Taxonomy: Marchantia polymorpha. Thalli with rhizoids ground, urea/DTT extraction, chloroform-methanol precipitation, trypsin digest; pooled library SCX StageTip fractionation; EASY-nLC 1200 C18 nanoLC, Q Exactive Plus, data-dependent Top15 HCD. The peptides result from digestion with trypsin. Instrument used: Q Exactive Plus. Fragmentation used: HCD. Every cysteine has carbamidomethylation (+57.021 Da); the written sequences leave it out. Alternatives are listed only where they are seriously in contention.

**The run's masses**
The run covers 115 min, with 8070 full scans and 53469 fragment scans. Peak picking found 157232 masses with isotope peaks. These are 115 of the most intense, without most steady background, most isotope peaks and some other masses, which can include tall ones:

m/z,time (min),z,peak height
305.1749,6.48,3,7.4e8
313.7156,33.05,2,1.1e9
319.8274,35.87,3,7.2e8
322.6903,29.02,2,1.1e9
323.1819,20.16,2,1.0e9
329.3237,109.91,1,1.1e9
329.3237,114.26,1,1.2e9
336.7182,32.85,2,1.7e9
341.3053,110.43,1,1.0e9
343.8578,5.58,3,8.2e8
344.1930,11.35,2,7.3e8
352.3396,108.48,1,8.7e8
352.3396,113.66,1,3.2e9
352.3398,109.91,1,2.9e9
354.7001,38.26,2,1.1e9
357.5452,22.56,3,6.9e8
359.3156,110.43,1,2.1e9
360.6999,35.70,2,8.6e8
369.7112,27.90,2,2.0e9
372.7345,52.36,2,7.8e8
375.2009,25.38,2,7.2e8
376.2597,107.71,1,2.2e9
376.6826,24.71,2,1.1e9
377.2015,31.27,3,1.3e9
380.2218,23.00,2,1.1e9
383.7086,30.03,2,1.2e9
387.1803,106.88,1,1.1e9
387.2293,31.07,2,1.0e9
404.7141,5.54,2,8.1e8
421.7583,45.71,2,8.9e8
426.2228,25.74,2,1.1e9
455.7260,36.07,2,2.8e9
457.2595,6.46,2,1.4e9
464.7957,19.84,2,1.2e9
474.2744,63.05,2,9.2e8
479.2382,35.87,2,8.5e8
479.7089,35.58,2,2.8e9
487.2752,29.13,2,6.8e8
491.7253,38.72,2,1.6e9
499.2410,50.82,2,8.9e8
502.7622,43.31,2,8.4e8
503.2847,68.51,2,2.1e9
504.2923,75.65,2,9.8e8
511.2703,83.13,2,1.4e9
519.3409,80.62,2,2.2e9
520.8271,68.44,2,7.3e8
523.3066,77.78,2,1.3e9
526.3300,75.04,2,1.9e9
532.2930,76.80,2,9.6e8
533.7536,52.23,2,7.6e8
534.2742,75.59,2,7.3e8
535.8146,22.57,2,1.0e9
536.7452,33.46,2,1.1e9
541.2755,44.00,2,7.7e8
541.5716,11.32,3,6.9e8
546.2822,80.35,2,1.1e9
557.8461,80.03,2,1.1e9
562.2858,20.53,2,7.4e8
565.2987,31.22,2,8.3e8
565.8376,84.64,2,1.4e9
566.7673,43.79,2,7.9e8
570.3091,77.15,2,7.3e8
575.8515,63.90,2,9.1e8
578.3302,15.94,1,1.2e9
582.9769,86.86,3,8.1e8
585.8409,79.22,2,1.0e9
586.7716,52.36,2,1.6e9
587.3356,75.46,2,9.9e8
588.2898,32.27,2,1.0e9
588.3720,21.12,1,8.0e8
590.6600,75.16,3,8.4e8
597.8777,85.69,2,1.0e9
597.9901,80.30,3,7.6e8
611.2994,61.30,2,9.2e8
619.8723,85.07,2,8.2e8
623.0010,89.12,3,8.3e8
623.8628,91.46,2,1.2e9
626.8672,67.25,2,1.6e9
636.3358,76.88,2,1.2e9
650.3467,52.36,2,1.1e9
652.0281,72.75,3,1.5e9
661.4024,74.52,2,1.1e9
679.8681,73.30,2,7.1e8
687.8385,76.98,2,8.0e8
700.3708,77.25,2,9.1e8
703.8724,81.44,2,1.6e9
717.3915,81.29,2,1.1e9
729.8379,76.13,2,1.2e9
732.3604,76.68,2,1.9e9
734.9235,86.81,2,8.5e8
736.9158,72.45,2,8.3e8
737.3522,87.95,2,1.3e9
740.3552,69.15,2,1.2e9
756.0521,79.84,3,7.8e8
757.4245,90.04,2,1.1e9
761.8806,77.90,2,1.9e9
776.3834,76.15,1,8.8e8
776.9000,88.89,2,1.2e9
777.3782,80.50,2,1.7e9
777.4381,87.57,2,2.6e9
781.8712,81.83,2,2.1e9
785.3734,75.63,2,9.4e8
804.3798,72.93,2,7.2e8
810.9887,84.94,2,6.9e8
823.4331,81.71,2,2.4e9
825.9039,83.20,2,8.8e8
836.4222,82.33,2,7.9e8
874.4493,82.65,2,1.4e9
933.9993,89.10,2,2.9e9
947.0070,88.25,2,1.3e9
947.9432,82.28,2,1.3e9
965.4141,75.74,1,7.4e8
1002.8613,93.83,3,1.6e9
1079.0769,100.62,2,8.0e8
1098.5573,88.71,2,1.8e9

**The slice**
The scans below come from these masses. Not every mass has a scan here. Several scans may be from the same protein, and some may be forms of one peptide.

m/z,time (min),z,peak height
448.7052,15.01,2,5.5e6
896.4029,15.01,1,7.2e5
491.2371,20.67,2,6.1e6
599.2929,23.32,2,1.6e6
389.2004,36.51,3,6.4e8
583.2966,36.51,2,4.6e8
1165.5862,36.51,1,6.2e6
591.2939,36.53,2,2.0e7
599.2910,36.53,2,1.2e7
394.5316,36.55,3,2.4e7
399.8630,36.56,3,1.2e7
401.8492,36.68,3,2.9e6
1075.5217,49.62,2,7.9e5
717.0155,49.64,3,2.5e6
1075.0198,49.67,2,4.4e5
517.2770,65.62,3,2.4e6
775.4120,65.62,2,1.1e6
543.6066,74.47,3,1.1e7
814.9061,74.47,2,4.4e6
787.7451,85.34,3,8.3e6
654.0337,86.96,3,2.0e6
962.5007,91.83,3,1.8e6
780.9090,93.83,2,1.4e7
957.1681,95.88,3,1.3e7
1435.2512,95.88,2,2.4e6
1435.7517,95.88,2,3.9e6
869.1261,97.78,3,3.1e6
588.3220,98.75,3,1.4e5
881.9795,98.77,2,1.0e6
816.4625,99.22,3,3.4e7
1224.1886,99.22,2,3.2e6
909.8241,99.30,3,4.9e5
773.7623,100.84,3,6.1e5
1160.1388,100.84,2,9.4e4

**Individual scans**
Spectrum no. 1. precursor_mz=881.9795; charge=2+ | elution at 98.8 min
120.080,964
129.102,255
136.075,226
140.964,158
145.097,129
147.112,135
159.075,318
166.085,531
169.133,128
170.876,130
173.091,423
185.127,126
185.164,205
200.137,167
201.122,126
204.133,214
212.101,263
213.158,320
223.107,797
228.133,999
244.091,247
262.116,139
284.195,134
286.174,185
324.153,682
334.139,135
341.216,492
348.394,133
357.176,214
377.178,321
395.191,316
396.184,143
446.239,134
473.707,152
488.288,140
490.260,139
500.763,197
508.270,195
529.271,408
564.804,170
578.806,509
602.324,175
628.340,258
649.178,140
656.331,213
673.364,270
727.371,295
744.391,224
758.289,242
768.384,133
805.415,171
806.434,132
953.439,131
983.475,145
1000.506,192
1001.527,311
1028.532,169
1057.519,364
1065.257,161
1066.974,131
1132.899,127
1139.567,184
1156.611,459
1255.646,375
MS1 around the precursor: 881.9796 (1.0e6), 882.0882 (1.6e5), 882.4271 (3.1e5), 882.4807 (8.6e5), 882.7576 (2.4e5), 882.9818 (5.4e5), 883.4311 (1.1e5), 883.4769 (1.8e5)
Ions assigned: 166.085 = y_1 +F | 223.107 = y_2 +G | 324.153 = y_3 +T | 395.191 = y_4 +A | 508.270 = y_5 +I | 228.133 = b_2 +IN | 341.216 = b_3 +I | 488.288 = b_4 +F | 602.324 = b_5 +N | 673.364 = b_6 +A | 744.391 = b_7 +A | 1000.506 = b_9 +QQ | 1057.519 = b_10 +G | 1156.611 = b_11 +V | 377.178 = y_4-H2O | 490.260 = y_5-H2O | 1001.527 = y_10-H2O | 656.331 = b_6-NH3 | 727.371 = b_7-NH3 | 983.475 = b_9-NH3 | 1139.567 = b_11-NH3 | 200.137 = a_2 | 145.097 = internal AT-CO | 159.075 = internal TG | 173.091 = internal AT | 185.127 = internal IA | 185.164 = internal VI-CO | 213.158 = internal VI | 262.116 = internal FN | 284.195 = internal VIA | 286.174 = internal IAT | 446.239 = internal IFNA | 120.080 = Imm-F
Likeliest peptide: INIFNAAQQGVVIATGF
Confidence in the match: 99%
Protein: Uncharacterized protein (MARPO_0112s0050, A0A2R6WC40)

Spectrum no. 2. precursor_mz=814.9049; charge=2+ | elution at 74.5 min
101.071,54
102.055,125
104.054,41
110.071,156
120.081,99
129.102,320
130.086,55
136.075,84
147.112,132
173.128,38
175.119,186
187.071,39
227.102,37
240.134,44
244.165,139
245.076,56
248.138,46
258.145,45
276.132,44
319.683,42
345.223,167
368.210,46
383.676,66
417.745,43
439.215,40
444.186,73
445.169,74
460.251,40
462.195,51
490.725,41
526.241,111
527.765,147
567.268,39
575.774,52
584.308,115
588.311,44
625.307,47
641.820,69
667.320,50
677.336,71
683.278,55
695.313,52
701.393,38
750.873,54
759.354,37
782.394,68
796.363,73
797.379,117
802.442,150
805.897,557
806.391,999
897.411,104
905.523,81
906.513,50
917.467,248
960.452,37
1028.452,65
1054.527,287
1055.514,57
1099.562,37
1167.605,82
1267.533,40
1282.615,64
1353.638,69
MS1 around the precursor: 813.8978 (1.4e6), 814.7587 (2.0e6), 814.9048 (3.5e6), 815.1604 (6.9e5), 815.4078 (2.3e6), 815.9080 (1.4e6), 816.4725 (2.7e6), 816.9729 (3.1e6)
Ions assigned: 175.119 = y_1 +R | 345.223 = y_3 +AV | 460.251 = y_4 +D | 588.311 = y_5 +Q | 701.393 = y_6 +L | 802.442 = y_7 +T | 917.467 = y_8 +D | 1054.527 = y_9 +H | 527.765 = y_9²⁺ | 1167.605 = y_10 +L | 584.308 = y_10²⁺ | 1282.615 = y_11 +D | 641.820 = y_11²⁺ | 677.336 = y_12²⁺ +A | 750.873 = y_13²⁺ +F | 276.132 = b_2 +QF | 462.195 = b_4 +AD | 444.186 = b_4-H2O | 445.169 = b_4-NH3 | 695.313 = b_6-NH3 | 101.071 = a_1 | 248.138 = a_2 | 805.897 = p-H2O²⁺ | 806.391 = p-NH3²⁺ | 187.071 = internal AD | 110.071 = Imm-H | 120.081 = Imm-F
Likeliest peptide: QFADLHDTLQDAVR
Confidence in the match: 99%
Protein: Uncharacterized protein (MARPO_0112s0050, A0A2R6WC40)

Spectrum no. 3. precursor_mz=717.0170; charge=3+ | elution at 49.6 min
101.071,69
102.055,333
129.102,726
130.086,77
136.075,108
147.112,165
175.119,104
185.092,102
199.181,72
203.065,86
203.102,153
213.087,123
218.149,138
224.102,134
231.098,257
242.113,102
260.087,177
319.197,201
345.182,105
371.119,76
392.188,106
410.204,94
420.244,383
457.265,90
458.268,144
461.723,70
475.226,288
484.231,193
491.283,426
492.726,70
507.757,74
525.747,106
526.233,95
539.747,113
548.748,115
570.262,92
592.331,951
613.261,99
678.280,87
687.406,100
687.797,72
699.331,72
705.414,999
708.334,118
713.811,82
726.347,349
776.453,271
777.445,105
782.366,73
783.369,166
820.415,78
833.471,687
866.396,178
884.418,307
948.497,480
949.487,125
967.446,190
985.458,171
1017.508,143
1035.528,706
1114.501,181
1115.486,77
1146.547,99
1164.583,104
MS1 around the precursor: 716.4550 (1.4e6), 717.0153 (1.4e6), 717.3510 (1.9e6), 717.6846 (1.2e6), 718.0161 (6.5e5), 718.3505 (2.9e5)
Ions assigned: 147.112 = y_1 +K | 218.149 = y_2 +A | 319.197 = y_3 +T | 420.244 = y_4 +T | 491.283 = y_5 +A | 592.331 = y_6 +T | 705.414 = y_7 +L | 776.453 = y_8 +A | 833.471 = y_9 +G | 948.497 = y_10 +D | 1035.528 = y_11 +S | 1164.583 = y_12 +E | 526.233 = b_4 | 613.261 = b_5 +S | 726.347 = b_6 +L | 783.369 = b_7 +G | 392.188 = b_7²⁺ | 884.418 = b_8 +T | 985.458 = b_9 +T | 1114.501 = b_10 +E | 129.102 = y_1-H2O | 130.086 = y_1-NH3 | 687.406 = y_7-H2O | 1017.508 = y_11-H2O | 1146.547 = y_12-H2O | 708.334 = b_6-H2O | 820.415 = b_8-CH4SO | 866.396 = b_8-H2O | 967.446 = b_9-H2O | 484.231 = b_9-H2O²⁺ | 548.748 = b_10-H2O²⁺ | 713.811 = b_14-H2O²⁺ | 185.092 = internal TT-H2O | 203.065 = internal SD | 203.102 = internal TT | 213.087 = internal TE-H2O | 231.098 = internal TE | 260.087 = internal SDG | 102.055 = Imm-E | 136.075 = Imm-Y
Likeliest peptide: KYSM(ox)SLGTTESDGALTATTAK
Confidence in the match: 99%
Protein: Uncharacterized protein (MARPO_0112s0050, A0A2R6WC40)

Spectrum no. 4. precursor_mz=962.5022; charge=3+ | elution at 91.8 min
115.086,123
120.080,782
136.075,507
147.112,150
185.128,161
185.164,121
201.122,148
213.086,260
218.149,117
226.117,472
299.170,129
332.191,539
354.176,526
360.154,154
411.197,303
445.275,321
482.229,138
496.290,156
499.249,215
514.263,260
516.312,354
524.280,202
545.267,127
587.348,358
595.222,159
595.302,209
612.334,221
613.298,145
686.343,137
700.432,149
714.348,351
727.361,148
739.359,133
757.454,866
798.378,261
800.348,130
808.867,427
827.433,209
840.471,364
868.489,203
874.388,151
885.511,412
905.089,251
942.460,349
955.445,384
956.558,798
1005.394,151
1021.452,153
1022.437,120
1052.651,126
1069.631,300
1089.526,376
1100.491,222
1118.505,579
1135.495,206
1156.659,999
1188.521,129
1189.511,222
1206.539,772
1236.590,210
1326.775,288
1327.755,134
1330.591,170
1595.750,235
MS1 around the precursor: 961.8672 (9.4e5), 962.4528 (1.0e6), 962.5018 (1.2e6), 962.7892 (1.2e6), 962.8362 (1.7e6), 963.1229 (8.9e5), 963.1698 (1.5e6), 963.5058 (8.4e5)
Ions assigned: 147.112 = y_1 +K | 218.149 = y_2 +A | 332.191 = y_3 +N | 445.275 = y_4 +I | 516.312 = y_5 +A | 587.348 = y_6 +A | 700.432 = y_7 +L | 757.454 = y_8 +G | 885.511 = y_9 +Q | 1069.631 = y_11 +IA | 1156.659 = y_12 +S | 1326.775 = y_14 +GI | 840.471 = y_17²⁺ +PQQ | 185.128 = b_2 +IA | 499.249 = b_5 +AEN | 612.334 = b_6 +I | 727.361 = b_7 +D | 874.388 = b_8 +M(ox) | 1021.452 = b_9 +F | 1135.495 = b_10 +N | 1206.539 = b_11 +A | 201.122 = y_2-NH3 | 868.489 = y_9-NH3 | 595.302 = b_6-NH3 | 1188.521 = b_11-H2O | 1189.511 = b_11-NH3 | 226.117 = internal PQ | 299.170 = internal QGI | 354.176 = internal PQQ | 411.197 = internal NAPQ | 524.280 = internal PQQGI | 120.080 = Imm-F
Likeliest peptide: IAAENIDM(ox)FNAPQQGISIAQGLAAINAK
Confidence in the match: 99%
Protein: Uncharacterized protein (MARPO_0112s0050, A0A2R6WC40)

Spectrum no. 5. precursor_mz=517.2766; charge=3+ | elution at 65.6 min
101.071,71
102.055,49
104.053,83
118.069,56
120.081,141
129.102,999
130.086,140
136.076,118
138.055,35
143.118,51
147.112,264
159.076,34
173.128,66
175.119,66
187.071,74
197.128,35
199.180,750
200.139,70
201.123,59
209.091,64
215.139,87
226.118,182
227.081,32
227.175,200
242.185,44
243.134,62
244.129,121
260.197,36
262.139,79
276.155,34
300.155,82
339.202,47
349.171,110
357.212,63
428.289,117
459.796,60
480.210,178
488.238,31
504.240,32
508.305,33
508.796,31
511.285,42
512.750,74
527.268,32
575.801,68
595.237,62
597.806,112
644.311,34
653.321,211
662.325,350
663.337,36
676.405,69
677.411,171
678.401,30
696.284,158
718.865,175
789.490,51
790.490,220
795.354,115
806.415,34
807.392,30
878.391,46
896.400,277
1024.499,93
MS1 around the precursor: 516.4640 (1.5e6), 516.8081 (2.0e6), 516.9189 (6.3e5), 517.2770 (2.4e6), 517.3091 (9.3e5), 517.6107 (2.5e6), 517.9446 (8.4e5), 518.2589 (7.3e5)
Ions assigned: 147.112 = y_1 +K | 262.139 = y_2 +D | 349.171 = y_3 +S | 480.210 = y_4 +M | 595.237 = y_5 +D | 696.284 = y_6 +T | 795.354 = y_7 +V | 896.400 = y_8 +T | 1024.499 = y_9 +K | 512.750 = y_9²⁺ | 597.806 = y_11²⁺ +GL | 662.325 = y_12²⁺ +E | 718.865 = y_13²⁺ +I | 227.175 = b_2 +II | 129.102 = y_1-H2O | 130.086 = y_1-NH3 | 244.129 = y_2-H2O | 878.391 = y_8-H2O | 504.240 = y_9-NH3²⁺ | 653.321 = y_12-H2O²⁺ | 199.180 = a_2 | 159.076 = internal EG-CO | 173.128 = internal TV-CO | 187.071 = internal EG | 201.123 = internal TV | 215.139 = internal IE-CO | 242.185 = internal LK | 243.134 = internal IE | 300.155 = internal IEG | 102.055 = Imm-E | 104.053 = Imm-M
Likeliest peptide: IIEGLKTVTDMSDK
Confidence in the match: 99%
Protein: Uncharacterized protein (MARPO_0112s0050, A0A2R6WC40)
Looks chimeric with: DKLTFPALK (2+, m/z 516.81): 260.197 = y_2 | 357.212 = b_3 | 428.289 = y_4 | 676.405 = y_6 | 789.490 = y_7

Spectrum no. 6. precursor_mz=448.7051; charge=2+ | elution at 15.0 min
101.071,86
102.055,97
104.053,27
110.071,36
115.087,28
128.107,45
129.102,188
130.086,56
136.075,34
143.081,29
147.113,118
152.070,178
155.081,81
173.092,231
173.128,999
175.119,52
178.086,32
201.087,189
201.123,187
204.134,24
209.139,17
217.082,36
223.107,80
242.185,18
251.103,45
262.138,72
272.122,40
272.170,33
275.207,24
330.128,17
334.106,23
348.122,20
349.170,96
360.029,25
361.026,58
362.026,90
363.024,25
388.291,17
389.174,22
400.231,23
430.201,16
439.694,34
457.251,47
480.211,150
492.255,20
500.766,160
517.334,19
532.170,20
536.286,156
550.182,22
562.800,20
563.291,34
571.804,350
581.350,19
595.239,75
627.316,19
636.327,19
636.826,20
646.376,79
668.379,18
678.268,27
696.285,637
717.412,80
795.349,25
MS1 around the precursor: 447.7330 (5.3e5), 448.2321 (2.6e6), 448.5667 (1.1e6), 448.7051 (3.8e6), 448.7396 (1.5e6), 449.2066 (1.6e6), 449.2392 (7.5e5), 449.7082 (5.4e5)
Compared with scan 5, this peptide measures about 653.41 Da lighter. Shared peaks include that scan's y_1, y_2, y_3, y_4, y_5, y_6 and y_7.
Ions assigned: 147.113 = y_1 +K | 262.138 = y_2 +D | 349.170 = y_3 +S | 480.211 = y_4 +M | 595.239 = y_5 +D | 696.285 = y_6 +T | 795.349 = y_7 +V | 201.123 = b_2 +TV | 129.102 = y_1-H2O | 130.086 = y_1-NH3 | 678.268 = y_6-H2O | 389.174 = y_7-H2O²⁺ | 173.128 = a_2 | 217.082 = internal TD | 334.106 = internal DMS | 348.122 = internal TDM | 104.053 = Imm-M
Likeliest peptide: TVTDMSDK
Confidence in the match: 99%
Protein: Uncharacterized protein (MARPO_0112s0050, A0A2R6WC40)

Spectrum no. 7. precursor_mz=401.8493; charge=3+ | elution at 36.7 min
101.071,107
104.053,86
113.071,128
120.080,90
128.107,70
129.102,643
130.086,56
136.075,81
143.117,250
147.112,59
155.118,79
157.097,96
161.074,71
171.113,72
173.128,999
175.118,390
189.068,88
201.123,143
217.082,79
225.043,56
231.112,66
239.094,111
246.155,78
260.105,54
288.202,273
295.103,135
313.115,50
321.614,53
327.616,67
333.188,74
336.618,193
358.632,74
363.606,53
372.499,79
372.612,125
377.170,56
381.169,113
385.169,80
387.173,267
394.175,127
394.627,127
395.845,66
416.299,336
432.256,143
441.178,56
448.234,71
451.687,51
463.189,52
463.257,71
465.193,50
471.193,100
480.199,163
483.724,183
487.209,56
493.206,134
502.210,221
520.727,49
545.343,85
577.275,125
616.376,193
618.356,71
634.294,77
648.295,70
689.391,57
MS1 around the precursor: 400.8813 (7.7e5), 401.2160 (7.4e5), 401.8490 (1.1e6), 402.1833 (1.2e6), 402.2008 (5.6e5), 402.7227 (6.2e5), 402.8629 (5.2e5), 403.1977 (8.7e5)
Ions assigned: 175.118 = y_1 +R | 288.202 = y_2 +L | 416.299 = y_3 +K | 618.356 = y_5 +SD | 451.687 = y_7²⁺ +D(ca)M | 502.210 = y_8²⁺ +T | 201.123 = b_2 +TV | 493.206 = y_8-H2O²⁺ | 173.128 = a_2 | 395.845 = p-H2O³⁺ | 104.053 = Imm-M
Likeliest peptide: TVTDMSDKLR + a calcium ion in place of two protons (+37.947 Da) (site open)
Confidence in the match: 90%
Protein: Uncharacterized protein (MARPO_0112s0050, A0A2R6WC40)

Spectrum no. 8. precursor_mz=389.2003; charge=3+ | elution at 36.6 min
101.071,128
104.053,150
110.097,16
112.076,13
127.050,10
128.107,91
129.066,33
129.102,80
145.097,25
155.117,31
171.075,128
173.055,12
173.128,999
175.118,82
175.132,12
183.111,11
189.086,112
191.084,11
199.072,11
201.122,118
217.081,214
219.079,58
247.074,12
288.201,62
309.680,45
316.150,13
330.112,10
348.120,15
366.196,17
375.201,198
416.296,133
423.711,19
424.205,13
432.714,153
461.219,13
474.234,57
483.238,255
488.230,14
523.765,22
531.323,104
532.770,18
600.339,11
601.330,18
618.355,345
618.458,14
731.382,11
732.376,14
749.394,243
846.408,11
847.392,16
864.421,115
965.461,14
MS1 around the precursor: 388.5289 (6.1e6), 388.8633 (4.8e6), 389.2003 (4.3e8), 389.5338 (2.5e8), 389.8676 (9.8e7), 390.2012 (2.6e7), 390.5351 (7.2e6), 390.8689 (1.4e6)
Compared with scan 7, the neutral mass is about 37.95 Da lighter. Recurring here: scan 7's b_2, y_1, y_2, y_3 and y_5. Moved by the same mass, divided by the ion's charge: that scan's y_7²⁺ to 432.714, y_8²⁺ to 483.238.
Ions assigned: 175.118 = y_1 +R | 288.201 = y_2 +L | 416.296 = y_3 +K | 531.323 = y_4 +D | 618.355 = y_5 +S | 309.680 = y_5²⁺ | 749.394 = y_6 +M | 375.201 = y_6²⁺ | 864.421 = y_7 +D | 432.714 = y_7²⁺ | 965.461 = y_8 +T | 483.238 = y_8²⁺ | 532.770 = y_9²⁺ +V | 201.122 = b_2 +TV | 600.339 = y_5-H2O | 601.330 = y_5-NH3 | 731.382 = y_6-H2O | 366.196 = y_6-H2O²⁺ | 846.408 = y_7-H2O | 847.392 = y_7-NH3 | 423.711 = y_7-H2O²⁺ | 424.205 = y_7-NH3²⁺ | 474.234 = y_8-H2O²⁺ | 523.765 = y_9-H2O²⁺ | 183.111 = b_2-H2O | 173.128 = a_2 | 189.086 = internal TD-CO | 191.084 = internal MS-CO | 199.072 = internal TD-H2O | 217.081 = internal TD | 219.079 = internal MS | 247.074 = internal DM | 316.150 = internal VTD | 330.112 = internal TDM-H2O | 348.120 = internal TDM | 104.053 = Imm-M
Likeliest peptide: TVTDMSDKLR
Confidence in the match: 99%
Protein: Uncharacterized protein (MARPO_0112s0050, A0A2R6WC40)

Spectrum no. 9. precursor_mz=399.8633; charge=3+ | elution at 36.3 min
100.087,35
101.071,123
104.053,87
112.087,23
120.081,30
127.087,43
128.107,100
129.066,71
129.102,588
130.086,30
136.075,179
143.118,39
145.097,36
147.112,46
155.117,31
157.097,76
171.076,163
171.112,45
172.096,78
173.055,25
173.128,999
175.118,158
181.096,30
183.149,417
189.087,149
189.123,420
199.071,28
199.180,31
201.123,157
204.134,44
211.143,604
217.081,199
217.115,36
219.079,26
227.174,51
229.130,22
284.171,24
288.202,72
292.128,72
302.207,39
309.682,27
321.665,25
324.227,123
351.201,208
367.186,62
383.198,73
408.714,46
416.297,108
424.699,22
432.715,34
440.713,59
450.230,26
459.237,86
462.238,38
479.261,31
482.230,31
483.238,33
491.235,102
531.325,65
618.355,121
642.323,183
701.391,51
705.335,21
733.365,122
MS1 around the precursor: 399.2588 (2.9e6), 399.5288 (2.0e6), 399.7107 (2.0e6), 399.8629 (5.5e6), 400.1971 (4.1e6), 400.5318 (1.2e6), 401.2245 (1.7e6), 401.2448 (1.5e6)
Relative to scan 8, this peptide measures about 31.99 Da heavier. The peaks in common include scan 8's b_2, y_1, y_2, y_3, y_4, y_5 and y_5²⁺.
Ions assigned: 175.118 = y_1 +R | 288.202 = y_2 +L | 416.297 = y_3 +K | 531.325 = y_4 +D | 618.355 = y_5 +S | 309.682 = y_5²⁺ | 201.123 = b_2 +TV | 173.128 = a_2 | 104.053 = Imm-M | 112.087 = Imm-R-NH3
Likeliest peptide: TVTDM(diox)SDKLR
Confidence in the match: 65%
Protein: Uncharacterized protein (MARPO_0112s0050, A0A2R6WC40), if the peptide is right

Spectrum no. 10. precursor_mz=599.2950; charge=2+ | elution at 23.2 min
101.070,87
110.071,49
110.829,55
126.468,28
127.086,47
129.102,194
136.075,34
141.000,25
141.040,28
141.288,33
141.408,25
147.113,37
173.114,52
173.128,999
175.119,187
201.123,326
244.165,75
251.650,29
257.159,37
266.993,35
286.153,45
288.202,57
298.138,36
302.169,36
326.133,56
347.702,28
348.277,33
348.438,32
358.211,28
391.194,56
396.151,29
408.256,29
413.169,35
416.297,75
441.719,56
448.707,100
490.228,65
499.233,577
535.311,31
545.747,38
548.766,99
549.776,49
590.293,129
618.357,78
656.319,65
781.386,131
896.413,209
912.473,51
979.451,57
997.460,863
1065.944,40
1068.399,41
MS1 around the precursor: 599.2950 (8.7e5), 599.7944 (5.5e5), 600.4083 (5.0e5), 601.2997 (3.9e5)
Compared with scan 8, this peptide measures about 32.00 Da heavier. The peaks in common include that scan's b_2, y_1, y_2, y_3 and y_5. Moved by the same mass, divided by the ion's charge: that scan's y_6 to 781.386, y_6²⁺ to 391.194, y_7 to 896.413, y_7²⁺ to 448.707, y_8 to 997.460.
Ions assigned: 175.119 = y_1 +R | 288.202 = y_2 +L | 416.297 = y_3 +K | 618.357 = y_5 +SD | 781.386 = y_6 +M(diox) | 391.194 = y_6²⁺ | 896.413 = y_7 +D | 448.707 = y_7²⁺ | 997.460 = y_8 +T | 499.233 = y_8²⁺ | 548.766 = y_9²⁺ +V | 201.123 = b_2 +TV | 302.169 = b_3 +T | 979.451 = y_8-H2O | 490.228 = y_8-H2O²⁺ | 173.128 = a_2
Likeliest peptide: TVTDM(diox)SDKLR
Confidence in the match: 90%
Protein: Uncharacterized protein (MARPO_0112s0050, A0A2R6WC40)

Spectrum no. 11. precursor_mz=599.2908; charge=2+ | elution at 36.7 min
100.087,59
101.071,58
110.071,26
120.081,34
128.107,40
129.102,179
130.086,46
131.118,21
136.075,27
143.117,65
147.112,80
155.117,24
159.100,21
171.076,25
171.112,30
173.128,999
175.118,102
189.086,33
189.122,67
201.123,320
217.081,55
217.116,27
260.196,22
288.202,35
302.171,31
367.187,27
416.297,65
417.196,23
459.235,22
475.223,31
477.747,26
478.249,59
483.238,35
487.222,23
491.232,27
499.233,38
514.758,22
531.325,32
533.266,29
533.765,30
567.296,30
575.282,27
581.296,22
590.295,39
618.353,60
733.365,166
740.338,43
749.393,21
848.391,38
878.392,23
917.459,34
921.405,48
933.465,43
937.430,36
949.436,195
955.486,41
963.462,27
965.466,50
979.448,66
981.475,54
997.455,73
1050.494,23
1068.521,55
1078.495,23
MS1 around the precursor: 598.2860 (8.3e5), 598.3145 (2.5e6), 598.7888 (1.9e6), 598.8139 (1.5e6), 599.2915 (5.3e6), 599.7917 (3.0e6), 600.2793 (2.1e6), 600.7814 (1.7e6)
The same precursor as scan 10, but 13 min later. Shared peaks include scan 10's b_2, b_3, y_1, y_2, y_3, y_5, y_8 and y_8²⁺.
Ions assigned: 175.118 = y_1 +R | 288.202 = y_2 +L | 416.297 = y_3 +K | 531.325 = y_4 +D | 618.353 = y_5 +S | 997.455 = y_8 +TDM(diox) | 499.233 = y_8²⁺ | 201.123 = b_2 +TV | 302.171 = b_3 +T | 417.196 = b_4 +D | 878.392 = y_7-H2O | 979.448 = y_8-H2O | 173.128 = a_2 | 189.086 = internal TD-CO | 217.081 = internal TD
Likeliest peptide: TVTDM(diox)SDKLR
Confidence in the match: 90%
Protein: Uncharacterized protein (MARPO_0112s0050, A0A2R6WC40)

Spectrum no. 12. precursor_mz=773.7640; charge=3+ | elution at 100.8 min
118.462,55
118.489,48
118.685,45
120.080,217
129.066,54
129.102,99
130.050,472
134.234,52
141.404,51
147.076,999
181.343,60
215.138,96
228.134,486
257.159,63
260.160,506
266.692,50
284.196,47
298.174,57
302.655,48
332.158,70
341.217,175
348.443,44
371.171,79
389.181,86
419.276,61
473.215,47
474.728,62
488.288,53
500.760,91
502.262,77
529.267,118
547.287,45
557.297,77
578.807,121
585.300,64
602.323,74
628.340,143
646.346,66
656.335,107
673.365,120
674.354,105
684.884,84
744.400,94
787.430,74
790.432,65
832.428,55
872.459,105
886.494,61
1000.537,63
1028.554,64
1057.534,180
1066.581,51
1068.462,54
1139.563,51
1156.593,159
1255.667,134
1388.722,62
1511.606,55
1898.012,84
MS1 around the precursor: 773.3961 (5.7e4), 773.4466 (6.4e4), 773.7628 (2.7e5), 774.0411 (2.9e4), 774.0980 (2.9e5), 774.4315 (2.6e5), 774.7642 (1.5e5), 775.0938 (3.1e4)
Compared with scan 1, this peptide measures about 556.33 Da heavier. The peaks in common include scan 1's b_2, b_3, b_4, b_5, b_6, b_7, b_10 and b_11.
Ions assigned: 147.076 = y_1 +Q | 260.160 = y_2 +I | 228.134 = b_2 +IN | 341.217 = b_3 +I | 488.288 = b_4 +F | 602.323 = b_5 +N | 673.365 = b_6 +A | 744.400 = b_7 +A | 872.459 = b_8 +Q | 1057.534 = b_10 +QG | 1156.593 = b_11 +V | 1255.667 = b_12 +V | 129.066 = y_1-H2O | 130.050 = y_1-NH3 | 585.300 = b_5-NH3 | 656.335 = b_6-NH3 | 215.138 = internal TI | 284.196 = internal VIA | 120.080 = Imm-F
Likeliest peptide: INIFNAAQQGVVIATGFTTIIQ
Confidence in the match: 99%
Protein: Uncharacterized protein (MARPO_0112s0050, A0A2R6WC40)

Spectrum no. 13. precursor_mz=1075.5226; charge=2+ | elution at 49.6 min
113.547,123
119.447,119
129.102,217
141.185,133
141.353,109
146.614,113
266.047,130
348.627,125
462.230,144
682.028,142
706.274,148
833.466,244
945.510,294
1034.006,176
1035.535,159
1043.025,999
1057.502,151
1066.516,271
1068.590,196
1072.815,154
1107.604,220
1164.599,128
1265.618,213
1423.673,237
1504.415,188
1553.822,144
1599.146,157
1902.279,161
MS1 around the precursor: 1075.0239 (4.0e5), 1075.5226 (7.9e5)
Ions assigned: 833.466 = y_9 | 1035.535 = y_11 +SD | 1265.618 = y_13 +TE | 1423.673 = y_15 +GT | 129.102 = y_1-H2O | 1043.025 = p-CH4SO²⁺ | 1066.516 = p-NH3²⁺
Likeliest peptide: KYSM(ox)SLGTTESDGALTATTAK as its M+1 isotope
Confidence in the match: 60%
Protein: Uncharacterized protein (MARPO_0112s0050, A0A2R6WC40), if the peptide is right

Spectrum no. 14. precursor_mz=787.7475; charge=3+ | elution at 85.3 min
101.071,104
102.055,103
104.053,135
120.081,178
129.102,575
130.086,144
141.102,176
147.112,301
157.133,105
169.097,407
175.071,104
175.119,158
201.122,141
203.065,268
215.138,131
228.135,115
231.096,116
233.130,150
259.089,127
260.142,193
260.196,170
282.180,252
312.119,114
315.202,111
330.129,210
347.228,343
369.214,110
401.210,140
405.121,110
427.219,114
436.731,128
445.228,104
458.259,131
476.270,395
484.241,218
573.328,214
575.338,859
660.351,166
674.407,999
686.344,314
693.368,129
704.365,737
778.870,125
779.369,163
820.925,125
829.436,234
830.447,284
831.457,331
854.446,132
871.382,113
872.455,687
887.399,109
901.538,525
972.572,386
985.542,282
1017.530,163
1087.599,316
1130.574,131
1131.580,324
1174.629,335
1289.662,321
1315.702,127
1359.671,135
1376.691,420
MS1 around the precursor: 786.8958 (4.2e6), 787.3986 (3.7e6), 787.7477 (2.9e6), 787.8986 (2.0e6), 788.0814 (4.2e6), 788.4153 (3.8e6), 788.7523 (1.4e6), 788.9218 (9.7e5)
Ions assigned: 147.112 = y_1 +K | 260.196 = y_2 +L | 347.228 = y_3 +S | 476.270 = y_4 +E | 575.338 = y_5 +V | 674.407 = y_6 +V | 901.538 = y_8 +NL | 972.572 = y_9 +A | 1087.599 = y_10 +D | 1174.629 = y_11 +S | 1289.662 = y_12 +D | 1376.691 = y_13 +S | 829.436 = y_16²⁺ +PAL | 260.142 = b_2 +MK | 704.365 = b_6 | 401.210 = b_7²⁺ +P | 872.455 = b_8 +A | 436.731 = b_8²⁺ | 985.542 = b_9 +L | 129.102 = y_1-H2O | 130.086 = y_1-NH3 | 458.259 = y_4-H2O | 1359.671 = y_13-NH3 | 820.925 = y_16-NH3²⁺ | 854.446 = b_8-H2O | 778.870 = b_15-H2O²⁺ | 141.102 = internal PA-CO | 169.097 = internal PA | 175.071 = internal SD-CO | 201.122 = internal LS | 203.065 = internal SD | 215.138 = internal TL | 228.135 = internal NL | 231.096 = internal TE | 282.180 = internal LPA | 369.214 = internal PALS | 445.228 = internal TETL | 484.241 = internal PALSD | 102.055 = Imm-E | 104.053 = Imm-M | 779.369 = b_15-H2O²⁺ isotope
Likeliest peptide: MKTETLPALSDSDANLVVESLK
Confidence in the match: 99%
Protein: Uncharacterized protein (MARPO_0112s0050, A0A2R6WC40)

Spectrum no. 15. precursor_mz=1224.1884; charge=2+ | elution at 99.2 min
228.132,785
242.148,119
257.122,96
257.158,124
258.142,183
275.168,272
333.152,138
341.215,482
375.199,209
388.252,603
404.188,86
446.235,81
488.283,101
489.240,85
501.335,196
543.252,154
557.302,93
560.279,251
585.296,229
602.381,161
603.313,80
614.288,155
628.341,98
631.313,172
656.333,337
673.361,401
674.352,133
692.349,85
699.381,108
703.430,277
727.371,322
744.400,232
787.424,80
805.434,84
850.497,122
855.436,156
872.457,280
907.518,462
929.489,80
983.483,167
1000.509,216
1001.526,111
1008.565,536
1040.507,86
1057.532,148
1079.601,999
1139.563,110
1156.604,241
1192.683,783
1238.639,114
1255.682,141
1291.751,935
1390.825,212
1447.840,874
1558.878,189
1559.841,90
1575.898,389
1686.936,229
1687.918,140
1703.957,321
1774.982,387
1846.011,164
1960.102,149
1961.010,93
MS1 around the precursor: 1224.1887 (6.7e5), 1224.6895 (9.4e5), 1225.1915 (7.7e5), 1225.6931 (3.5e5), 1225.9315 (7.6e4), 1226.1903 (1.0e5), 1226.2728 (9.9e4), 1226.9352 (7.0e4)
Relative to scan 12, the neutral mass is about 128.09 Da heavier. The peaks in common include that scan's b_2, b_3, b_4, b_6, b_7, b_8, b_10 and b_11. Moved by the same mass: that scan's y_1 to 275.168 (y_2 here), y_2 to 388.252 (y_3 here).
Ions assigned: 275.168 = y_2 +QK | 388.252 = y_3 +I | 501.335 = y_4 +I | 602.381 = y_5 +T | 703.430 = y_6 +T | 850.497 = y_7 +F | 907.518 = y_8 +G | 1008.565 = y_9 +T | 1079.601 = y_10 +A | 1192.683 = y_11 +I | 1291.751 = y_12 +V | 1390.825 = y_13 +V | 1447.840 = y_14 +G | 1575.898 = y_15 +Q | 1703.957 = y_16 +Q | 1774.982 = y_17 +A | 1846.011 = y_18 +A | 228.132 = b_2 +IN | 341.215 = b_3 +I | 488.283 = b_4 +F | 673.361 = b_6 +NA | 744.400 = b_7 +A | 872.457 = b_8 +Q | 1000.509 = b_9 +Q | 1057.532 = b_10 +G | 1156.604 = b_11 +V | 257.158 = y_2-H2O | 258.142 = y_2-NH3 | 1558.878 = y_15-NH3 | 1686.936 = y_16-NH3 | 585.296 = b_5-NH3 | 656.333 = b_6-NH3 | 727.371 = b_7-NH3 | 855.436 = b_8-NH3 | 983.483 = b_9-NH3 | 1040.507 = b_10-NH3 | 1238.639 = b_12-NH3 | 242.148 = internal IQ | 257.122 = internal QQ | 333.152 = internal FNA | 375.199 = internal NIF | 404.188 = internal FNAA | 446.235 = internal IFNA | 489.240 = internal NIFN
Likeliest peptide: INIFNAAQQGVVIATGFTTIIQK
Confidence in the match: 99%
Protein: Uncharacterized protein (MARPO_0112s0050, A0A2R6WC40)

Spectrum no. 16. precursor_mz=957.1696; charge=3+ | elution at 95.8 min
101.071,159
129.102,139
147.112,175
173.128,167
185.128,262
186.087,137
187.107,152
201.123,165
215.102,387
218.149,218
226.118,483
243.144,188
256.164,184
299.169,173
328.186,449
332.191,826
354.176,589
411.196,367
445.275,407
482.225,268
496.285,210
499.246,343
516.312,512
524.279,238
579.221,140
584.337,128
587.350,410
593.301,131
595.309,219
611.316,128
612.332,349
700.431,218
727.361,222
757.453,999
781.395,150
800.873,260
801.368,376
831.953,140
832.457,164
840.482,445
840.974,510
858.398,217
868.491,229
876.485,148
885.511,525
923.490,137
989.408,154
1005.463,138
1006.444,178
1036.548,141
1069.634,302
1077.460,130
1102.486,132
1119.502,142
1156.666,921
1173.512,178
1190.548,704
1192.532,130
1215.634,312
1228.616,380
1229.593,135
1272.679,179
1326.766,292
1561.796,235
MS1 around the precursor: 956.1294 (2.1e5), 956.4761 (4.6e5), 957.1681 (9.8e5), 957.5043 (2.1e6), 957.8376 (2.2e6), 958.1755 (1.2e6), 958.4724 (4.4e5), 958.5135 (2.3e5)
Against scan 4, this peptide measures about 16.00 Da lighter. Recurring here: that scan's y_5, y_6, y_7, y_8, y_9, y_11, y_12 and y_14. Shifted by that mass: that scan's b_8 to 858.398, b_9 to 1005.463, b_10 to 1119.502, b_11 to 1190.548.
Ions assigned: 147.112 = y_1 +K | 218.149 = y_2 +A | 332.191 = y_3 +N | 445.275 = y_4 +I | 516.312 = y_5 +A | 587.350 = y_6 +A | 700.431 = y_7 +L | 757.453 = y_8 +G | 885.511 = y_9 +Q | 1069.634 = y_11 +IA | 1156.666 = y_12 +S | 1326.766 = y_14 +GI | 185.128 = b_2 +IA | 256.164 = b_3 +A | 499.246 = b_5 +EN | 612.332 = b_6 +I | 727.361 = b_7 +D | 858.398 = b_8 +M | 1005.463 = b_9 +F | 1119.502 = b_10 +N | 1190.548 = b_11 +A | 129.102 = y_1-H2O | 201.123 = y_2-NH3 | 868.491 = y_9-NH3 | 831.953 = y_17-NH3²⁺ | 482.225 = b_5-NH3 | 595.309 = b_6-NH3 | 1102.486 = b_10-NH3 | 1173.512 = b_11-NH3 | 584.337 = a_6 | 186.087 = internal NA | 226.118 = internal PQ | 299.169 = internal QGI | 354.176 = internal PQQ | 411.196 = internal NAPQ | 524.279 = internal PQQGI | 611.316 = internal PQQGIS | 101.071 = Imm-Q | 832.457 = y_17-NH3²⁺ isotope
Likeliest peptide: IAAENIDMFNAPQQGISIAQGLAAINAK
Confidence in the match: 99%
Protein: Uncharacterized protein (MARPO_0112s0050, A0A2R6WC40)

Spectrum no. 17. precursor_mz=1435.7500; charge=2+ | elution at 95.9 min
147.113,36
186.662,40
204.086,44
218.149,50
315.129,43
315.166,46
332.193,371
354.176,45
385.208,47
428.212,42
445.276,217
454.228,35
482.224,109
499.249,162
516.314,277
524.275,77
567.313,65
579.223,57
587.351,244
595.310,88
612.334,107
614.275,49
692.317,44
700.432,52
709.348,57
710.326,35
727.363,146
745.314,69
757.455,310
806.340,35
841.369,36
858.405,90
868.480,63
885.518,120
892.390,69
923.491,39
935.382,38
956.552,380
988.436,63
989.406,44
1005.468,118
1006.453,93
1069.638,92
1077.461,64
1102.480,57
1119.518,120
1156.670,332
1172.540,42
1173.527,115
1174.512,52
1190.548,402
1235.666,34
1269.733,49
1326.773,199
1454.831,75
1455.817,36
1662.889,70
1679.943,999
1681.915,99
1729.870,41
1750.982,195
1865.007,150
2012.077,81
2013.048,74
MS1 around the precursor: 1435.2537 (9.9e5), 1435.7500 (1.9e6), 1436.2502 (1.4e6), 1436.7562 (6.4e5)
Ions assigned: 147.113 = y_1 +K | 218.149 = y_2 +A | 332.193 = y_3 +N | 445.276 = y_4 +I | 516.314 = y_5 +A | 587.351 = y_6 +A | 700.432 = y_7 +L | 757.455 = y_8 +G | 885.518 = y_9 +Q | 956.552 = y_10 +A | 1069.638 = y_11 +I | 1156.670 = y_12 +S | 1326.773 = y_14 +GI | 1454.831 = y_15 +Q | 1679.943 = y_17 +PQ | 1750.982 = y_18 +A | 1865.007 = y_19 +N | 2012.077 = y_20 +F | 385.208 = b_4 | 499.249 = b_5 +N | 612.334 = b_6 +I | 727.363 = b_7 +D | 858.405 = b_8 +M | 1005.468 = b_9 +F | 1119.518 = b_10 +N | 1190.548 = b_11 +A | 315.166 = y_3-NH3 | 868.480 = y_9-NH3 | 482.224 = b_5-NH3 | 595.310 = b_6-NH3 | 709.348 = b_7-H2O | 841.369 = b_8-NH3 | 988.436 = b_9-NH3 | 1102.480 = b_10-NH3 | 1172.540 = b_11-H2O | 1173.527 = b_11-NH3 | 315.129 = internal AEN | 354.176 = internal PQQ | 428.212 = internal AENI
Likeliest peptide: IAAENIDMFNAPQQGISIAQGLAAINAK as its M+1 isotope
Confidence in the match: 99%
Protein: Uncharacterized protein (MARPO_0112s0050, A0A2R6WC40)

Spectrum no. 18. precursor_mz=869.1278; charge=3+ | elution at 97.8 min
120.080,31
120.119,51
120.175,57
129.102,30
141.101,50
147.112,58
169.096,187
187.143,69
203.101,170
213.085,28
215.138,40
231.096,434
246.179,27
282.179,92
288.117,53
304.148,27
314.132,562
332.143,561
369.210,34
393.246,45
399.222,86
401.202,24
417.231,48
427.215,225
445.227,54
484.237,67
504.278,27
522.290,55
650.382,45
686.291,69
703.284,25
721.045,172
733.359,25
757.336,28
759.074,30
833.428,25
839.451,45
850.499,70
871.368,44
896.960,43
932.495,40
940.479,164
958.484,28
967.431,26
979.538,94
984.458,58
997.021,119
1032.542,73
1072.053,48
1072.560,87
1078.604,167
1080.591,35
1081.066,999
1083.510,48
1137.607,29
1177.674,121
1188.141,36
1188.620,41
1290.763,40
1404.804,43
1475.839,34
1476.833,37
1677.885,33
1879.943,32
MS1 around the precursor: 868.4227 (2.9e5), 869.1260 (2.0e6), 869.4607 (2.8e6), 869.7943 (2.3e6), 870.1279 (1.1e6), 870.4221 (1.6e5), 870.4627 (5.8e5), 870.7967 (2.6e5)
Ions assigned: 147.112 = y_1 +K | 246.179 = y_2 +V | 393.246 = y_3 +F | 522.290 = y_4 +E | 650.382 = y_5 +K | 850.499 = y_7 +SL | 979.538 = y_8 +E | 1078.604 = y_9 +V | 1177.674 = y_10 +V | 1290.763 = y_11 +L | 1404.804 = y_12 +N | 1475.839 = y_13 +A | 1677.885 = y_15 +SD | 839.451 = y_15²⁺ | 896.960 = y_16²⁺ +D | 1879.943 = y_17 +S | 940.479 = y_17²⁺ | 997.021 = y_18²⁺ +L | 1032.542 = y_19²⁺ +A | 1081.066 = y_20²⁺ +P | 1137.607 = y_21²⁺ +L | 231.096 = b_2 +TE | 332.143 = b_3 +T | 445.227 = b_4 +L | 129.102 = y_1-H2O | 504.278 = y_4-H2O | 1072.053 = y_20-H2O²⁺ | 1072.560 = y_20-NH3²⁺ | 213.085 = b_2-H2O | 314.132 = b_3-H2O | 427.215 = b_4-H2O | 203.101 = a_2 | 304.148 = a_3 | 417.231 = a_4 | 141.101 = internal PA-CO | 169.096 = internal PA | 187.143 = internal TL-CO | 215.138 = internal TL | 282.179 = internal LPA | 369.210 = internal PALS | 484.237 = internal PALSD | 120.080 = Imm-F | 1476.833 = y_13 isotope
Likeliest peptide: TETLPALSDSDANLVVESLKEFVK
Confidence in the match: 99%
Protein: Uncharacterized protein (MARPO_0112s0050, A0A2R6WC40)

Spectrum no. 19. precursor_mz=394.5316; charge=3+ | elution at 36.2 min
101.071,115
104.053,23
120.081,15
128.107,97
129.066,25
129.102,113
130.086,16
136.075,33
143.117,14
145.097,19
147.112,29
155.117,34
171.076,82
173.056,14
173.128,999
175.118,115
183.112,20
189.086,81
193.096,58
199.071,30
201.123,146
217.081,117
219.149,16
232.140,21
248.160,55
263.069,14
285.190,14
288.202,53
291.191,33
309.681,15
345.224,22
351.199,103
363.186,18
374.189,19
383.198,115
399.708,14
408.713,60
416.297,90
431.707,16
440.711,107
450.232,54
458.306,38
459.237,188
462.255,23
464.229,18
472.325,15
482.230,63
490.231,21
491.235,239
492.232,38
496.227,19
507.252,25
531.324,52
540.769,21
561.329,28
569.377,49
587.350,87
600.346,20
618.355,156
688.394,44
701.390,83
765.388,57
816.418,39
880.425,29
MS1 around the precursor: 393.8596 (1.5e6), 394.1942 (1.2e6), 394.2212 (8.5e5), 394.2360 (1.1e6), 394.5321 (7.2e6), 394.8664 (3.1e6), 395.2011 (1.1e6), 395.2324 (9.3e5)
Against scan 8, the neutral mass is about 15.99 Da heavier. Shared peaks include that scan's b_2, y_1, y_2, y_3, y_4, y_5 and y_5²⁺. Shifted by that mass, divided by the ion's charge: scan 8's y_6 to 765.388, y_6²⁺ to 383.198, y_7²⁺ to 440.711, y_8²⁺ to 491.235, y_9²⁺ to 540.769.
Ions assigned: 175.118 = y_1 +R | 288.202 = y_2 +L | 416.297 = y_3 +K | 531.324 = y_4 +D | 618.355 = y_5 +S | 309.681 = y_5²⁺ | 765.388 = y_6 +M(ox) | 383.198 = y_6²⁺ | 440.711 = y_7²⁺ +D | 491.235 = y_8²⁺ +T | 540.769 = y_9²⁺ +V | 201.123 = b_2 +TV | 600.346 = y_5-H2O | 701.390 = y_6-CH4SO | 351.199 = y_6-CH4SO²⁺ | 374.189 = y_6-H2O²⁺ | 816.418 = y_7-CH4SO | 408.713 = y_7-CH4SO²⁺ | 431.707 = y_7-H2O²⁺ | 459.237 = y_8-CH4SO²⁺ | 482.230 = y_8-H2O²⁺ | 183.112 = b_2-H2O | 173.128 = a_2 | 189.086 = internal TD-CO | 199.071 = internal TD-H2O | 217.081 = internal TD | 263.069 = internal DM(ox) | 104.053 = Imm-M
Likeliest peptide: TVTDM(ox)SDKLR
Confidence in the match: 99%
Protein: Uncharacterized protein (MARPO_0112s0050, A0A2R6WC40)

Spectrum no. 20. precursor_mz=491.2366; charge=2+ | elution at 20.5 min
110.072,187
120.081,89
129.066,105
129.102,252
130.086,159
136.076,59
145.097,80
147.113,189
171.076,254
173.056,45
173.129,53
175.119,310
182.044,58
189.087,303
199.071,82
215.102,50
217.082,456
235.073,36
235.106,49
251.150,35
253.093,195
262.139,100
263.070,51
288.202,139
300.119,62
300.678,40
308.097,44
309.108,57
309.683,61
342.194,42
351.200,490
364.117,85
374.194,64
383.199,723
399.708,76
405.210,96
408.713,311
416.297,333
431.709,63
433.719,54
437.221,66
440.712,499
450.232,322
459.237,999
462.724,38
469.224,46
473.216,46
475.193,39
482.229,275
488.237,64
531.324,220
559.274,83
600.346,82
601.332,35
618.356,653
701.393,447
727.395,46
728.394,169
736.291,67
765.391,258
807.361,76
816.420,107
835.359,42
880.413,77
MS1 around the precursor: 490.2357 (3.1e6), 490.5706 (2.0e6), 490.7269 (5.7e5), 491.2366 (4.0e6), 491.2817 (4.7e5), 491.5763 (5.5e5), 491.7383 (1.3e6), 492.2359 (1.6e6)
Compared with scan 19, the neutral mass is about 200.11 Da lighter. Recurring here: that scan's y_2, y_3, y_4, y_5, y_5²⁺, y_6, y_6²⁺ and y_7²⁺.
Ions assigned: 175.119 = y_1 +R | 288.202 = y_2 +L | 416.297 = y_3 +K | 531.324 = y_4 +D | 618.356 = y_5 +S | 309.683 = y_5²⁺ | 765.391 = y_6 +M(ox) | 383.199 = y_6²⁺ | 880.413 = y_7 +D | 440.712 = y_7²⁺ | 217.082 = b_2 +TD | 364.117 = b_3 +M(ox) | 807.361 = b_7 | 600.346 = y_5-H2O | 601.332 = y_5-NH3 | 300.678 = y_5-H2O²⁺ | 701.393 = y_6-CH4SO | 351.200 = y_6-CH4SO²⁺ | 374.194 = y_6-H2O²⁺ | 816.420 = y_7-CH4SO | 408.713 = y_7-CH4SO²⁺ | 431.709 = y_7-H2O²⁺ | 199.071 = b_2-H2O | 300.119 = b_3-CH4SO | 189.087 = a_2 | 459.237 = p-CH4SO²⁺ | 482.229 = p-H2O²⁺ | 235.073 = internal M(ox)S | 263.070 = internal DM(ox)
Likeliest peptide: TDM(ox)SDKLR
Confidence in the match: 99%
Protein: Uncharacterized protein (MARPO_0112s0050, A0A2R6WC40)

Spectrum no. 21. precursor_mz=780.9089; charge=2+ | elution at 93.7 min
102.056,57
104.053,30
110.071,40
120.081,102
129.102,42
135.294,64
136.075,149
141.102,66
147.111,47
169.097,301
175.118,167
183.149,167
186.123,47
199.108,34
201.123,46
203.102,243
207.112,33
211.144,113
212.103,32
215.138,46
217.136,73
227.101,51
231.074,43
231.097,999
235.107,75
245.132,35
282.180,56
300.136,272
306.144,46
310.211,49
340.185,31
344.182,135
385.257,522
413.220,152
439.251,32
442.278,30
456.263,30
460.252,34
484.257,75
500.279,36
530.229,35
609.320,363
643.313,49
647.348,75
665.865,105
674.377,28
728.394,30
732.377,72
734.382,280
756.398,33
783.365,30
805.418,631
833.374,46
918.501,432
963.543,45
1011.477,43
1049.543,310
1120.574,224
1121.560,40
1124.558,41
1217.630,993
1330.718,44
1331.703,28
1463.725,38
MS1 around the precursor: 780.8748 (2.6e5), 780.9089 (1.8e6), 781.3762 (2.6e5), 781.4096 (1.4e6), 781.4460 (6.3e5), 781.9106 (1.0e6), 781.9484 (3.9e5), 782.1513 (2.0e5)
Ions assigned: 175.118 = y_1 +R | 385.257 = y_3 +PI | 500.279 = y_4 +D | 647.348 = y_5 +F | 734.382 = y_6 +S | 805.418 = y_7 +A | 918.501 = y_8 +I | 1049.543 = y_9 +M | 1120.574 = y_10 +A | 1217.630 = y_11 +P | 609.320 = y_11²⁺ | 1330.718 = y_12 +L | 665.865 = y_12²⁺ | 231.097 = b_2 +TE | 344.182 = b_3 +L | 643.313 = b_6 +PAM | 756.398 = b_7 +I | 203.102 = a_2 | 141.102 = internal PA-CO | 169.097 = internal PA | 183.149 = internal LP-CO | 207.112 = internal SF-CO | 211.144 = internal LP | 217.136 = internal MI-CO | 235.107 = internal SF | 245.132 = internal MI | 282.180 = internal LPA | 300.136 = internal PAM | 306.144 = internal ASF | 340.185 = internal ELP | 413.220 = internal LPAM | 484.257 = internal PAMIA | 102.056 = Imm-E | 104.053 = Imm-M | 120.081 = Imm-F
Likeliest peptide: TELPAMIASFDPIR
Confidence in the match: 99%
Protein: Uncharacterized protein (MARPO_0112s0050, A0A2R6WC40)

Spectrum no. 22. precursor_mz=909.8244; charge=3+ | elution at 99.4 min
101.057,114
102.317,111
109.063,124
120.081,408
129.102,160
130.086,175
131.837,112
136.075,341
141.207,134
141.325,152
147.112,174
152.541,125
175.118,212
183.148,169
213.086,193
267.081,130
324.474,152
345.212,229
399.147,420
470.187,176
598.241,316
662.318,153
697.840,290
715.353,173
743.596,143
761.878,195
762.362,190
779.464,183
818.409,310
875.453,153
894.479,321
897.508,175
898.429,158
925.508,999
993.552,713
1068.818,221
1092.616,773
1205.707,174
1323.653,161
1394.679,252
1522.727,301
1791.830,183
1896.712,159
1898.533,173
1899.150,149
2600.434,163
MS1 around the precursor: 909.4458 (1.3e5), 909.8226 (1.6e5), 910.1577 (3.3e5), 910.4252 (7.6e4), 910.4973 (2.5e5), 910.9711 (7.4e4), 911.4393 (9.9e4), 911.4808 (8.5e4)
Ions assigned: 147.112 = y_1 +K | 779.464 = y_7 | 894.479 = y_8 +D | 993.552 = y_9 +V | 1092.616 = y_10 +V | 1205.707 = y_11 +L | 715.353 = b_7 | 925.508 = b_9 +PL | 1323.653 = b_13 | 662.318 = b_13²⁺ | 1394.679 = b_14 +A | 697.840 = b_14²⁺ | 1522.727 = b_15 +Q | 761.878 = b_15²⁺ | 818.409 = b_16²⁺ +L | 129.102 = y_1-H2O | 130.086 = y_1-NH3 | 897.508 = a_9 | 213.086 = internal PD | 399.147 = internal PDAD | 470.187 = internal PDADA | 598.241 = internal PDADAQ | 120.081 = Imm-F
Likeliest peptide: VDRVTSGPLPDADAQLVVDALTTFVK
Confidence in the match: 90%
Protein: Uncharacterized protein (MARPO_0112s0050, A0A2R6WC40)

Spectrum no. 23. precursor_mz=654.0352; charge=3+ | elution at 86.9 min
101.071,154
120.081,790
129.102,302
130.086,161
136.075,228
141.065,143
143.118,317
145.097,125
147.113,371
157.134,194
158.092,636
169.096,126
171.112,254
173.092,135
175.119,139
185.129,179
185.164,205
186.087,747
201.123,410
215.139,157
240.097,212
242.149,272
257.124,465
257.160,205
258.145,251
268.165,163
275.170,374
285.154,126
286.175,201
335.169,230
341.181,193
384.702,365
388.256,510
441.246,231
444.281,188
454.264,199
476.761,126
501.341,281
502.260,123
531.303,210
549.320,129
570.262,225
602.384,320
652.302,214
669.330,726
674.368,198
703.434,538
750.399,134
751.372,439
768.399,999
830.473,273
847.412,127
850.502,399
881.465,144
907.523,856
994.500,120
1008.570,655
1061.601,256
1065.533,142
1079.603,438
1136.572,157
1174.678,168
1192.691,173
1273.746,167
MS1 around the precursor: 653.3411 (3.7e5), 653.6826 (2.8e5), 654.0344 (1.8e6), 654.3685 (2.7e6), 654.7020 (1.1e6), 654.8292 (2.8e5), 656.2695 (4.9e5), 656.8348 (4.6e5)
Compared with scan 15, this peptide measures about 487.28 Da lighter. Shared peaks include scan 15's y_4, y_5, y_6, y_7, y_8, y_9, y_10 and y_11. Moved by the same mass: scan 15's b_6 to 186.087 (b_2 here), b_7 to 257.124 (b_3 here), b_10 to 570.262 (b_6 here), b_11 to 669.330 (b_7 here).
Ions assigned: 147.113 = y_1 +K | 275.170 = y_2 +Q | 388.256 = y_3 +I | 501.341 = y_4 +I | 602.384 = y_5 +T | 703.434 = y_6 +T | 850.502 = y_7 +F | 907.523 = y_8 +G | 454.264 = y_8²⁺ | 1008.570 = y_9 +T | 1079.603 = y_10 +A | 1192.691 = y_11 +I | 186.087 = b_2 +NA | 257.124 = b_3 +A | 570.262 = b_6 +QQG | 669.330 = b_7 +V | 768.399 = b_8 +V | 129.102 = y_1-H2O | 130.086 = y_1-NH3 | 257.160 = y_2-H2O | 258.145 = y_2-NH3 | 1061.601 = y_10-H2O | 531.303 = y_10-H2O²⁺ | 1174.678 = y_11-H2O | 1273.746 = y_12-H2O | 240.097 = b_3-NH3 | 652.302 = b_7-NH3 | 751.372 = b_8-NH3 | 158.092 = a_2 | 145.097 = internal AT-CO | 157.134 = internal IA-CO | 173.092 = internal AT | 185.129 = internal IA | 215.139 = internal TI | 242.149 = internal IQ | 268.165 = internal IAT-H2O | 285.154 = internal QGV | 286.175 = internal IAT | 101.071 = Imm-Q | 120.081 = Imm-F
Likeliest peptide: NAAQQGVVIATGFTTIIQK
Confidence in the match: 99%
Protein: Uncharacterized protein (MARPO_0112s0050, A0A2R6WC40)

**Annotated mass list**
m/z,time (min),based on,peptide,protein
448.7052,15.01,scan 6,TVTDMSDK,Uncharacterized protein (A0A2R6WC40)
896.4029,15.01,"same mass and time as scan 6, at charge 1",TVTDMSDK,Uncharacterized protein (A0A2R6WC40)
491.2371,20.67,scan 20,TDM(ox)SDKLR,Uncharacterized protein (A0A2R6WC40)
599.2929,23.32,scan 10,TVTDM(diox)SDKLR,Uncharacterized protein (A0A2R6WC40)
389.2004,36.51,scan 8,TVTDMSDKLR,Uncharacterized protein (A0A2R6WC40)
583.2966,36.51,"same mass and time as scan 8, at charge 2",TVTDMSDKLR,Uncharacterized protein (A0A2R6WC40)
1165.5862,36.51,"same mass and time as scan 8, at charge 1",TVTDMSDKLR,Uncharacterized protein (A0A2R6WC40)
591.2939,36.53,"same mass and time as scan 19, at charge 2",TVTDM(ox)SDKLR,Uncharacterized protein (A0A2R6WC40)
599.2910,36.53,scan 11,TVTDM(diox)SDKLR,Uncharacterized protein (A0A2R6WC40)
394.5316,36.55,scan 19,TVTDM(ox)SDKLR,Uncharacterized protein (A0A2R6WC40)
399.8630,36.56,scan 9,TVTDM(diox)SDKLR (uncertain),"Uncharacterized protein (A0A2R6WC40), if the peptide is right"
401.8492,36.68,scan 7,"TVTDMSDKLR, carrying a calcium ion in place of two protons (+37.947 Da) at an undetermined site",Uncharacterized protein (A0A2R6WC40)
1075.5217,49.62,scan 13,KYSM(ox)SLGTTESDGALTATTAK as its M+1 isotope (uncertain),"Uncharacterized protein (A0A2R6WC40), if the peptide is right"
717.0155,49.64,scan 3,KYSM(ox)SLGTTESDGALTATTAK,Uncharacterized protein (A0A2R6WC40)
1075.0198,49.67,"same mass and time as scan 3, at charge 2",KYSM(ox)SLGTTESDGALTATTAK,Uncharacterized protein (A0A2R6WC40)
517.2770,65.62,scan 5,IIEGLKTVTDMSDK,Uncharacterized protein (A0A2R6WC40)
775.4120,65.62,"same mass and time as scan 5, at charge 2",IIEGLKTVTDMSDK,Uncharacterized protein (A0A2R6WC40)
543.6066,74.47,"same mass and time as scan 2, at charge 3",QFADLHDTLQDAVR,Uncharacterized protein (A0A2R6WC40)
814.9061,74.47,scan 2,QFADLHDTLQDAVR,Uncharacterized protein (A0A2R6WC40)
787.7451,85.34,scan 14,MKTETLPALSDSDANLVVESLK,Uncharacterized protein (A0A2R6WC40)
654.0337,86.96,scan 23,NAAQQGVVIATGFTTIIQK,Uncharacterized protein (A0A2R6WC40)
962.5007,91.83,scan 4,IAAENIDM(ox)FNAPQQGISIAQGLAAINAK,Uncharacterized protein (A0A2R6WC40)
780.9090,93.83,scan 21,TELPAMIASFDPIR,Uncharacterized protein (A0A2R6WC40)
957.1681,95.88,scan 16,IAAENIDMFNAPQQGISIAQGLAAINAK,Uncharacterized protein (A0A2R6WC40)
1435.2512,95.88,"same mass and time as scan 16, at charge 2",IAAENIDMFNAPQQGISIAQGLAAINAK,Uncharacterized protein (A0A2R6WC40)
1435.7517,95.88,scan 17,IAAENIDMFNAPQQGISIAQGLAAINAK as its M+1 isotope,Uncharacterized protein (A0A2R6WC40)
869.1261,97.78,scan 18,TETLPALSDSDANLVVESLKEFVK,Uncharacterized protein (A0A2R6WC40)
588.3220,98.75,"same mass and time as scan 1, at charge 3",INIFNAAQQGVVIATGF,Uncharacterized protein (A0A2R6WC40)
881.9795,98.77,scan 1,INIFNAAQQGVVIATGF,Uncharacterized protein (A0A2R6WC40)
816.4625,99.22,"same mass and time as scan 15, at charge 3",INIFNAAQQGVVIATGFTTIIQK,Uncharacterized protein (A0A2R6WC40)
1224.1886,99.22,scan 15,INIFNAAQQGVVIATGFTTIIQK,Uncharacterized protein (A0A2R6WC40)
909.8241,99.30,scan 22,VDRVTSGPLPDADAQLVVDALTTFVK,Uncharacterized protein (A0A2R6WC40)
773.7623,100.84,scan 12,INIFNAAQQGVVIATGFTTIIQ,Uncharacterized protein (A0A2R6WC40)
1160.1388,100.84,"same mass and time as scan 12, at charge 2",INIFNAAQQGVVIATGFTTIIQ,Uncharacterized protein (A0A2R6WC40)

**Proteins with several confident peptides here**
- Scans 1, 2, 3, 4, 5, 6, 7, 8, 10, 11, 12, 14, 15, 16, 17, 18, 19, 20, 21, 22 and 23: 15 peptides of Uncharacterized protein (MARPO_0112s0050, A0A2R6WC40). These scans cover residues 62-89, 97-122, 135-148, 179-229, 235-257 and 265-290 of its 1076 residues. Scans 9 and 13 may belong here too.